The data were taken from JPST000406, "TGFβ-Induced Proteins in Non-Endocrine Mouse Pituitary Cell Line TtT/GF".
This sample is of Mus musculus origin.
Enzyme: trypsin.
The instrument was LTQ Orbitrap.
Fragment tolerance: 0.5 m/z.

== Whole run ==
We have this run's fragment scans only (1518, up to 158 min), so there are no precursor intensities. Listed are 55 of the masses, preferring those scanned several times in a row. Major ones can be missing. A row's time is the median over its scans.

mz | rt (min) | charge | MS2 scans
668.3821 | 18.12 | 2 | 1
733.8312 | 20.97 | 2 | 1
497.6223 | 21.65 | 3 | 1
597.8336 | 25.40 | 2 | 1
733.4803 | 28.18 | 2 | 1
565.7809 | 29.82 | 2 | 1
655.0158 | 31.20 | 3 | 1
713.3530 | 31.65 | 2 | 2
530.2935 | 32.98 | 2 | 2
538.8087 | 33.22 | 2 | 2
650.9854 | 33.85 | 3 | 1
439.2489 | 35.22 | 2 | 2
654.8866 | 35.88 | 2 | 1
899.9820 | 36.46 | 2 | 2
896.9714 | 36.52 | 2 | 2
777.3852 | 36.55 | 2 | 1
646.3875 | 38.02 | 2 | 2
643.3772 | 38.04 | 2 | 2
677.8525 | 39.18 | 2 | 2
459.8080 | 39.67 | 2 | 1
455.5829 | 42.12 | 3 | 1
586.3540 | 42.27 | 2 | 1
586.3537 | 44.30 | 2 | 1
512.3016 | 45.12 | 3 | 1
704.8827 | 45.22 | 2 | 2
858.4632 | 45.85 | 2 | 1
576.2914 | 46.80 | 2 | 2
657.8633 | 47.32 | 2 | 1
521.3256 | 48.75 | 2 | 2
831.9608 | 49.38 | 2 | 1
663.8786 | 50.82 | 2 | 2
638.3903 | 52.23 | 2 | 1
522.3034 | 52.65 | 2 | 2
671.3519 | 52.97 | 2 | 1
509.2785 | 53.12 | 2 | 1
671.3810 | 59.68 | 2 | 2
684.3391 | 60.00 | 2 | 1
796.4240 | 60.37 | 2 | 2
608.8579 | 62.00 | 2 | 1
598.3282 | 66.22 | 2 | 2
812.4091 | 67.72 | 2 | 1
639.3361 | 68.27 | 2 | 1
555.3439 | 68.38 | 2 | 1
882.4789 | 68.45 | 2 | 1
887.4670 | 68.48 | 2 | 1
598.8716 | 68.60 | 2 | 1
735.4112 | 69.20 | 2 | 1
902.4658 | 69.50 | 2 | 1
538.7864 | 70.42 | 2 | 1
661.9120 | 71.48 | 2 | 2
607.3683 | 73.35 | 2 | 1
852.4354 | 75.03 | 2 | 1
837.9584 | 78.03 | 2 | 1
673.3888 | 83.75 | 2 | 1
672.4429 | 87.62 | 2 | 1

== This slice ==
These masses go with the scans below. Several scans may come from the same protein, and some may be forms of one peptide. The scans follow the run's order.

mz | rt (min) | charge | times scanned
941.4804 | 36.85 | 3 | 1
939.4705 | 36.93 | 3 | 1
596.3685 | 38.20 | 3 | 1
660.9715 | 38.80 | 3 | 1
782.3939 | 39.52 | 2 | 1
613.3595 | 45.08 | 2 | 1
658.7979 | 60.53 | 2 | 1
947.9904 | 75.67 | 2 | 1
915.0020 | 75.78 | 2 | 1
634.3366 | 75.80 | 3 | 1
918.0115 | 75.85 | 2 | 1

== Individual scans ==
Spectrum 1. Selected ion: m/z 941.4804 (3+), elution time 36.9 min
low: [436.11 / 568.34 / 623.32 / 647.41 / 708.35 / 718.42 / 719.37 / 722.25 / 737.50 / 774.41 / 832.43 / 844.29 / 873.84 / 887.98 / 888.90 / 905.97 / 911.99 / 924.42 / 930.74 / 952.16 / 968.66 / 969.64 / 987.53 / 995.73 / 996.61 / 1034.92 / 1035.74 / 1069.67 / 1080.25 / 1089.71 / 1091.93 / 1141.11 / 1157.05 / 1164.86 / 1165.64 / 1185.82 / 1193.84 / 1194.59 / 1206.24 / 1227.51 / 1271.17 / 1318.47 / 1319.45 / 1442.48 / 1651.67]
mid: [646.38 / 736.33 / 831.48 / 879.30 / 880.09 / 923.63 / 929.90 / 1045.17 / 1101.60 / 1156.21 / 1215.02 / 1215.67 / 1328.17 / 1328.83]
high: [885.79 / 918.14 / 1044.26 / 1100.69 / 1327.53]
Interpreted peaks:
436.11	y4
623.32	b6
646.38	y6
647.41	y6 isotope
718.42	b7-H2O
736.33	b7
737.50	b7 isotope
774.41	y8
831.48	y9
832.43	y9 isotope
885.79	y29(3+)
887.98	y20(2+)
918.14	y30(3+)
923.63	y21(2+)
952.16	y22(2+)
968.66	y10
969.64	y10 isotope
995.73	y23(2+)
1044.26	y24(2+)
1100.69	y25(2+)
1164.86	y26(2+)
1215.02	y27(2+)
1271.17	b29(2+)
1327.53	y29(2+)
Assignment: APPQTQLPSGASSGTGSASATHGGAPLPGTR(+6.02) (confidence 99%)
From: Large proline-rich protein BAG6 (Bag6, Q9Z1R2)

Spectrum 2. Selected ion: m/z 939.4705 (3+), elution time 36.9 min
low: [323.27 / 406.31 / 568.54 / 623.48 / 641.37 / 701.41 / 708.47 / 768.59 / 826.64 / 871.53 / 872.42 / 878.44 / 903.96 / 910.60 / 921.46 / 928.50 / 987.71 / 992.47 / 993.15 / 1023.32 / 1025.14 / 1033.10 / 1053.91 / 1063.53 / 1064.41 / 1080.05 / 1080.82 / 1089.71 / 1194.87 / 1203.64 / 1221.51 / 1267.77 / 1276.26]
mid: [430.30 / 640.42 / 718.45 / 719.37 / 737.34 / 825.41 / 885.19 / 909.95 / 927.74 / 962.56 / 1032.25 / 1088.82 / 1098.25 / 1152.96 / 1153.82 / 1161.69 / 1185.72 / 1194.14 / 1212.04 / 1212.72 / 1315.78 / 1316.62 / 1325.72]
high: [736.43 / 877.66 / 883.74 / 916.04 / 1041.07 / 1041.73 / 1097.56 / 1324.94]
Compared with scan 1, the neutral mass is about 6.03 Da lighter. Recurring here: scan 1's b7. Shifted by that mass: that scan's y4 to 430.30, y6 to 640.42, y8 to 768.59, y9 to 825.41, y10 to 962.56.
Interpreted peaks:
430.30	y4
640.42	y6
641.37	y6 isotope
718.45	b7-H2O
736.43	b7
737.34	b7 isotope
768.59	y8
825.41	y9
877.66	b20(2+)
883.74	y29(3+)
885.19	y20(2+)
916.04	y30(3+)
927.74	b21(2+)
962.56	y10
992.47	y23(2+)
1025.14	b23(2+)
1032.25	y24-H2O(2+)
1041.07	y24(2+)
1063.53	y11
1064.41	y11 isotope
1088.82	y25-H2O(2+) or b25(2+)
1097.56	y25(2+)
1152.96	y26-H2O(2+) or y26-NH3(2+)
1161.69	y26(2+)
1194.14	b27(2+)
1212.04	y27(2+)
1221.51	y13
1276.26	y28(2+)
1324.94	y29(2+)
Assignment: APPQTQLPSGASSGTGSASATHGGAPLPGTR (confidence 99%)
From: Large proline-rich protein BAG6 (Bag6, Q9Z1R2)

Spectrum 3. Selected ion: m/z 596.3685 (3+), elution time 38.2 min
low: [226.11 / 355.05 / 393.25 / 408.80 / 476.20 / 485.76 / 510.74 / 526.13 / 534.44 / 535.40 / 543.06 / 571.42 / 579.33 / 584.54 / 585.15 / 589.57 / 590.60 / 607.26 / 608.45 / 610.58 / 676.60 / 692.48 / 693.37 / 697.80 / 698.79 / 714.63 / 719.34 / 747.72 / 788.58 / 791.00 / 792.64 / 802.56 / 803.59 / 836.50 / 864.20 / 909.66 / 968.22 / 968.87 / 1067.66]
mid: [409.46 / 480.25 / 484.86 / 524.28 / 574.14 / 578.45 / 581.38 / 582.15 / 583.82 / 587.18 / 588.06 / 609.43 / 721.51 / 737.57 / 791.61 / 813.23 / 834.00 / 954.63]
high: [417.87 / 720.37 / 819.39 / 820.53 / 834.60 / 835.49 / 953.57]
Interpreted peaks:
417.87	y7(2+)
480.25	y4
484.86	y8(2+)
534.44	y9(2+)
607.26	b5
609.43	y5
610.58	y5 isotope
720.37	b6
721.51	b6 isotope
737.57	y6
813.23	y14(2+)
819.39	b7
820.53	b7 isotope
834.60	y7
835.49	y7 isotope
953.57	b8
954.63	b8 isotope
1067.66	y9
Assignment: R(+6.02)TEITIVK(+6.02)PQESVLR(+6.02) (confidence 99%)
From: Septin-9 (Septin9, Q80UG5)

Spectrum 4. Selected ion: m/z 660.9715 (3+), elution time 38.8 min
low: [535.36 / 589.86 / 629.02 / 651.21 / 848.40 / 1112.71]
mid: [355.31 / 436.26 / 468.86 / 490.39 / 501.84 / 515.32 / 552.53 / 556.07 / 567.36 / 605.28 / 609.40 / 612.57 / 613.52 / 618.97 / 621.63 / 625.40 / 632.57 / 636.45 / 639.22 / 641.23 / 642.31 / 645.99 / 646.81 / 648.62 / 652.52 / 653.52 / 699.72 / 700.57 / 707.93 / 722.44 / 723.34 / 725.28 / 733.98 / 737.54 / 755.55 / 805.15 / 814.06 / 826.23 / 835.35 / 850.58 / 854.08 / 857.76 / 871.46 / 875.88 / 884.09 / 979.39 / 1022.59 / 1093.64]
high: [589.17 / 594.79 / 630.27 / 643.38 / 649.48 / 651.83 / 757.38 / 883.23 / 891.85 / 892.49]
Interpreted peaks:
355.31	y3
436.26	y8(2+)
490.39	b8(2+)
501.84	y9(2+)
515.32	y4
556.07	b9(2+)
609.40	b5
625.40	y5-H2O
630.27	y11(2+)
641.23	b11(2+)
643.38	y5
700.57	y6
722.44	b6
733.98	b13(2+)
755.55	y13(2+)
757.38	y7
814.06	b14(2+)
835.35	y14(2+)
871.46	y8
883.23	y15-H2O(2+)
891.85	y15(2+)
Assignment: VVIC(+57.02)HLPC(+57.02)MNGGQC(+57.02)SSR(+6.02) (confidence 99%)
From: Latent-transforming growth factor beta-binding protein 1 (Ltbp1, Q8CG19)

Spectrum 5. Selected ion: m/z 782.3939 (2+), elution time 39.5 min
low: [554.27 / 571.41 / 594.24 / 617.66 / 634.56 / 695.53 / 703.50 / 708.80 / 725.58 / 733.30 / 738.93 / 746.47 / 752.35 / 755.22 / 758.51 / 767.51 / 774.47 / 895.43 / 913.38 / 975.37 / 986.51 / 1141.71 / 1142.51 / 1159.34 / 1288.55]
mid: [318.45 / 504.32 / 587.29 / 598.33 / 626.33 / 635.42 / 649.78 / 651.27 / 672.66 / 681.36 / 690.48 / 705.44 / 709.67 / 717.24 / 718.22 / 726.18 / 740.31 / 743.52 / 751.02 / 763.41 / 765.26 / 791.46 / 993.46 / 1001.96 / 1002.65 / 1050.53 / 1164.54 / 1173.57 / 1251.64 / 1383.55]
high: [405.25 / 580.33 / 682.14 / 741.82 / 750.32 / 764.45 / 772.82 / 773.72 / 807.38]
Interpreted peaks:
405.25	y3
504.32	y4
554.27	b6-NH3
571.41	b6
626.33	y11(2+)
651.27	y5
681.36	y12-H2O(2+)
690.48	y12(2+)
726.18	y13(2+)
733.30	y6-NH3
740.31	b7-NH3
750.32	y6
773.72	p-H2O(2+)
807.38	y7
895.43	b9-H2O
913.38	b9
993.46	y8
1050.53	y9
1164.54	y10
1251.64	y11
1383.55	b13
Assignment: LAQSNGWGVM(+15.99)VSHR(+6.02) (confidence 98%)
From: Alpha-enolase (Eno1, P17182) (or a close relative)

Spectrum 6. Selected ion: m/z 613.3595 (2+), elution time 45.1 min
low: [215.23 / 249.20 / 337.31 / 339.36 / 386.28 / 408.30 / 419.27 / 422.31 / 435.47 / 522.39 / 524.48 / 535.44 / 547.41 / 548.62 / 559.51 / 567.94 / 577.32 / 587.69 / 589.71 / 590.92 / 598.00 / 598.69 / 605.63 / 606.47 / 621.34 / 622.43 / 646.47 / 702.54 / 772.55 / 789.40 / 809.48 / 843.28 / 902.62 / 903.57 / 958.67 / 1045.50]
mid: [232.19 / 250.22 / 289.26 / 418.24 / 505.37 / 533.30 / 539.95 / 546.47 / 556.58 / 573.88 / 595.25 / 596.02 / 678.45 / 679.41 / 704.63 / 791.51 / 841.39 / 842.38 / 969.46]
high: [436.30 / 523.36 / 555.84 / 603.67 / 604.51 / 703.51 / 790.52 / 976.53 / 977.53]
Interpreted peaks:
232.19	b2-H2O
250.22	b2
408.30	a3
418.24	b3-H2O
422.31	y3
436.30	b3
505.37	b4-H2O
523.36	b4
524.48	b4 isotope
535.44	y4
555.84	y9(2+)
604.51	p-H2O(2+)
703.51	y6
704.63	y6 isotope
772.55	y7-H2O
790.52	y7
791.51	y7 isotope
958.67	y8-H2O
976.53	y8
977.53	y8 isotope
Assignment: DK(+6.02)WSPALQIR(+6.02) (confidence 99%)
From: Ubiquitin-conjugating enzyme E2 N (Ube2n, P61089)

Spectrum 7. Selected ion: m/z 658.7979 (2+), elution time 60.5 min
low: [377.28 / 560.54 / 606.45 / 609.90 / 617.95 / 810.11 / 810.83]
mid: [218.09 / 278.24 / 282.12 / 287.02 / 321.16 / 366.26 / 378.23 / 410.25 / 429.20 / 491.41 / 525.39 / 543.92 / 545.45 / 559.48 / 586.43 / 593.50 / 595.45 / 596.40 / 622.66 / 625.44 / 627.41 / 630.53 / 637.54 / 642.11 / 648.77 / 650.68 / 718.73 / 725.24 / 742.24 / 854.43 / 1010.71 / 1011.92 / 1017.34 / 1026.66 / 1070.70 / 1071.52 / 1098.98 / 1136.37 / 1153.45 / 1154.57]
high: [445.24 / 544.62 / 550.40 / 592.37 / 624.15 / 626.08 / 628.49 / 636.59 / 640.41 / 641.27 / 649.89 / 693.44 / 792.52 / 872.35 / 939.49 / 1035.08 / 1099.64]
Interpreted peaks:
218.09	b2
282.12	y2
378.23	b3
445.24	y3
550.40	y8(2+)
592.37	y4
593.50	y4 isotope
624.15	b5
630.53	y9(2+)
649.89	p-H2O(2+)
693.44	y5
725.24	b6
792.52	y6
854.43	b7-H2O
872.35	b7
939.49	y7
1017.34	b8-H2O
1099.64	y8
1136.37	b9
Assignment: GC(+57.02)C(+57.02)FVTFYTR(+6.02) (confidence 99%)
From: CUGBP Elav-like family member 1 (Celf1, P28659) (or a close relative)

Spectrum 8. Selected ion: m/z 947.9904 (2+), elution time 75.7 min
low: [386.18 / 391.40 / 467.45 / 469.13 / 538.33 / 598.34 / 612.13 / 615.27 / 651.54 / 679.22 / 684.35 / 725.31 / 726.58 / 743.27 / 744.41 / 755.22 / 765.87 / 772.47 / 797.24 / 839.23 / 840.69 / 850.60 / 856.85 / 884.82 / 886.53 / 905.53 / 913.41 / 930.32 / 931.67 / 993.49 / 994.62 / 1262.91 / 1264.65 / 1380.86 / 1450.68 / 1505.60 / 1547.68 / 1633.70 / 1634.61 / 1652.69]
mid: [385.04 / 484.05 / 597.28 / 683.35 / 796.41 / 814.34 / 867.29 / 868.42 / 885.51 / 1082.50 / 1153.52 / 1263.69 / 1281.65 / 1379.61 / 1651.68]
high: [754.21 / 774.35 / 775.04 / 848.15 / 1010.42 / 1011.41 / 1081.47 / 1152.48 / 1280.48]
Interpreted peaks:
597.28	b6-H2O
598.34	b6-H2O isotope
615.27	b6
679.22	y6
725.31	b7-H2O
743.27	b7
744.41	b7 isotope
774.35	y15(2+)
796.41	b8-H2O
814.34	b8
848.15	y16(2+)
867.29	b9-H2O
885.51	b9
886.53	b9 isotope
913.41	y8
993.49	y9-NH3
994.62	y9-NH3 isotope
1010.42	y9
1011.41	y9 isotope
1081.47	y10
1082.50	y10 isotope
1152.48	y11
1153.52	y11 isotope
1280.48	y12
1281.65	y12 isotope
1379.61	y13
1450.68	y14
1547.68	y15
1633.70	b16-H2O
1651.68	b16
1652.69	b16 isotope
Assignment: ISFPAVQAAPSFSNSFPK (confidence 99%)
From: Tryptophan--tRNA ligase, cytoplasmic (Wars1, P32921)

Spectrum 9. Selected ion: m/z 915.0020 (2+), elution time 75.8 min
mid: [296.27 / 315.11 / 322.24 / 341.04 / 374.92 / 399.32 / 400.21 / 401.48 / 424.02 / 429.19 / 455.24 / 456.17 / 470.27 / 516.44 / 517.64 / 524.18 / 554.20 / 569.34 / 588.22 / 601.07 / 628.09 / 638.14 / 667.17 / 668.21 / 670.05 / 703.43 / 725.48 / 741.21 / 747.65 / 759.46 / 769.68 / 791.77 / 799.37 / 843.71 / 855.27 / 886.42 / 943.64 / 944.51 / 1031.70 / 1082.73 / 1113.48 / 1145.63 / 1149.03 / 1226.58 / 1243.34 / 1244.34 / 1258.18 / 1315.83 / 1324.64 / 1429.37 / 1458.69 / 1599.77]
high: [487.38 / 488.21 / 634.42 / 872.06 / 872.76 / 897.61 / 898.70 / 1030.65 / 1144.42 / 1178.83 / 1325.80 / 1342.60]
Interpreted peaks:
400.21	y4
470.27	y5-NH3
487.38	y5 or a6
569.34	b7-NH3
634.42	y6
667.17	b8-H2O
799.37	b9
886.42	b10
943.64	y9
944.51	y9 isotope
1030.65	y10
1031.70	y10 isotope
1082.73	b12
1144.42	y11
1226.58	y12-NH3
1324.64	b14-H2O
1325.80	b14-NH3
1342.60	b14
1458.69	y15
Assignment: GLSLGSAVNSPVLFSPAGR (confidence 99%)
From: Nuclear pore complex protein Nup133 (Nup133, Q8R0G9)

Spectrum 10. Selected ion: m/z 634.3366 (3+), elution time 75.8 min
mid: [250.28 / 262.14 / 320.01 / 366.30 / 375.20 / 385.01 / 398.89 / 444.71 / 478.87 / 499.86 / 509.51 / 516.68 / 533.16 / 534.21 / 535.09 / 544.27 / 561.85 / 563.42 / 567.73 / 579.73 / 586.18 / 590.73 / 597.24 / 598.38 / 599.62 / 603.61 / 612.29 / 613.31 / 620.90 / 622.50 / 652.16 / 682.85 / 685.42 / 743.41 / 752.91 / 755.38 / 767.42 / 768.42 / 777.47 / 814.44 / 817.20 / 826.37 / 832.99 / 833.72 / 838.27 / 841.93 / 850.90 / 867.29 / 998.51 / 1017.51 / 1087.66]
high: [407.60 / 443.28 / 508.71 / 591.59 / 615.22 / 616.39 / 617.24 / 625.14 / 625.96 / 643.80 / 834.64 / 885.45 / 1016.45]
Against scan 8, this peptide measures about 6.02 Da heavier. The peaks in common include scan 8's b6, b7, b8 and b9. Shifted by that mass, divided by the ion's charge: scan 8's y6 to 685.42, y9 to 1016.45, y10 to 1087.66, y15(2+) to 777.47, y16(2+) to 850.90.
Interpreted peaks:
250.28	y2
320.01	a3
443.28	b9(2+)
499.86	y9-H2O(2+)
508.71	y9(2+)
544.27	y10(2+)
579.73	y11(2+)
597.24	b6-H2O
615.22	b6
643.80	y12(2+)
652.16	b13(2+)
685.42	y6
743.41	b7
752.91	b15(2+)
777.47	y15(2+)
814.44	b8
826.37	b16(2+)
841.93	y16-H2O(2+)
850.90	y16(2+)
885.45	b9
1016.45	y9
1017.51	y9 isotope
1087.66	y10
Assignment: ISFPAVQAAPSFSNSFPK(+6.02) (confidence 99%)
From: Tryptophan--tRNA ligase, cytoplasmic (Wars1, P32921)

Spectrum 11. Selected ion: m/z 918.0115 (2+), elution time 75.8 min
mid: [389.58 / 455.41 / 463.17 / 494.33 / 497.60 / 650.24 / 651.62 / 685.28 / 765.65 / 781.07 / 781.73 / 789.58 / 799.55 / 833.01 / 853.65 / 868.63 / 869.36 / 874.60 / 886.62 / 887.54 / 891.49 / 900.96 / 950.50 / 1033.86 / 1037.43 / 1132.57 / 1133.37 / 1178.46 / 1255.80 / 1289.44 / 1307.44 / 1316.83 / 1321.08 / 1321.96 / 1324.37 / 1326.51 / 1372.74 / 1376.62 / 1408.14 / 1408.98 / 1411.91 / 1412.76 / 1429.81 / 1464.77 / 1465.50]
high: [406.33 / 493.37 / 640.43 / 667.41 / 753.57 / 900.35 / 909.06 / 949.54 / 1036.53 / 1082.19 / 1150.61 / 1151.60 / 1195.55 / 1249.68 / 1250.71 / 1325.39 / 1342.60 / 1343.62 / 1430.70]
Against scan 9, this peptide measures about 6.02 Da heavier. The peaks in common include scan 9's b9, b10 and b14. Shifted by that mass: that scan's y4 to 406.33, y6 to 640.43, y9 to 949.54, y10 to 1036.53, y11 to 1150.61.
Interpreted peaks:
406.33	y4
493.37	y5
494.33	y5 isotope
640.43	y6
667.41	b8-H2O
685.28	b8
753.57	y7
789.58	y16(2+)
799.55	b9
833.01	y17(2+)
869.36	b10-NH3
886.62	b10
887.54	b10 isotope
909.06	p-H2O(2+)
949.54	y9
950.50	y9 isotope
1036.53	y10
1037.43	y10 isotope
1132.57	y11-H2O
1150.61	y11
1151.60	y11 isotope
1195.55	b13
1249.68	y12
1250.71	y12 isotope
1342.60	b14
1343.62	b14 isotope
1411.91	b15-H2O
1429.81	b15
1464.77	y15
Assignment: GLSLGSAVNSPVLFSPAGR(+6.02) (confidence 99%)
From: Nuclear pore complex protein Nup133 (Nup133, Q8R0G9)

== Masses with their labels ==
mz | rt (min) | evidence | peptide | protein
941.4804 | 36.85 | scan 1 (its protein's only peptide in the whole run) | APPQTQLPSGASSGTGSASATHGGAPLPGTR(+6.02) | Bag6 (rests on one peptide)
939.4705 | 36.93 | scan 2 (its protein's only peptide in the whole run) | APPQTQLPSGASSGTGSASATHGGAPLPGTR | Bag6 (rests on one peptide)
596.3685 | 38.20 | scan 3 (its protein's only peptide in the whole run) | R(+6.02)TEITIVK(+6.02)PQESVLR(+6.02) | Septin9 (rests on one peptide)
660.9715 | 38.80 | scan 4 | VVIC(+57.02)HLPC(+57.02)MNGGQC(+57.02)SSR(+6.02) | Ltbp1
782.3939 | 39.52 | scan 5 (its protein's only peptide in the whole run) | LAQSNGWGVM(+15.99)VSHR(+6.02) | Eno1 (or a close relative) (rests on one peptide)
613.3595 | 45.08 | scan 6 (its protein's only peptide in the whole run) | DK(+6.02)WSPALQIR(+6.02) | Ube2n (rests on one peptide)
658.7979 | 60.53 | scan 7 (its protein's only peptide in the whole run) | GC(+57.02)C(+57.02)FVTFYTR(+6.02) | Celf1 (or a close relative) (rests on one peptide)
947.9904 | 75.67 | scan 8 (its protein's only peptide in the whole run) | ISFPAVQAAPSFSNSFPK | Wars1 (rests on one peptide)
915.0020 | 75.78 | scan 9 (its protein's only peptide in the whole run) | GLSLGSAVNSPVLFSPAGR | Nup133 (rests on one peptide)
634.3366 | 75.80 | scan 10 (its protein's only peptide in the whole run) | ISFPAVQAAPSFSNSFPK(+6.02) | Wars1 (rests on one peptide)
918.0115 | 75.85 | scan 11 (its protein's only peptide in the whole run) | GLSLGSAVNSPVLFSPAGR(+6.02) | Nup133 (rests on one peptide)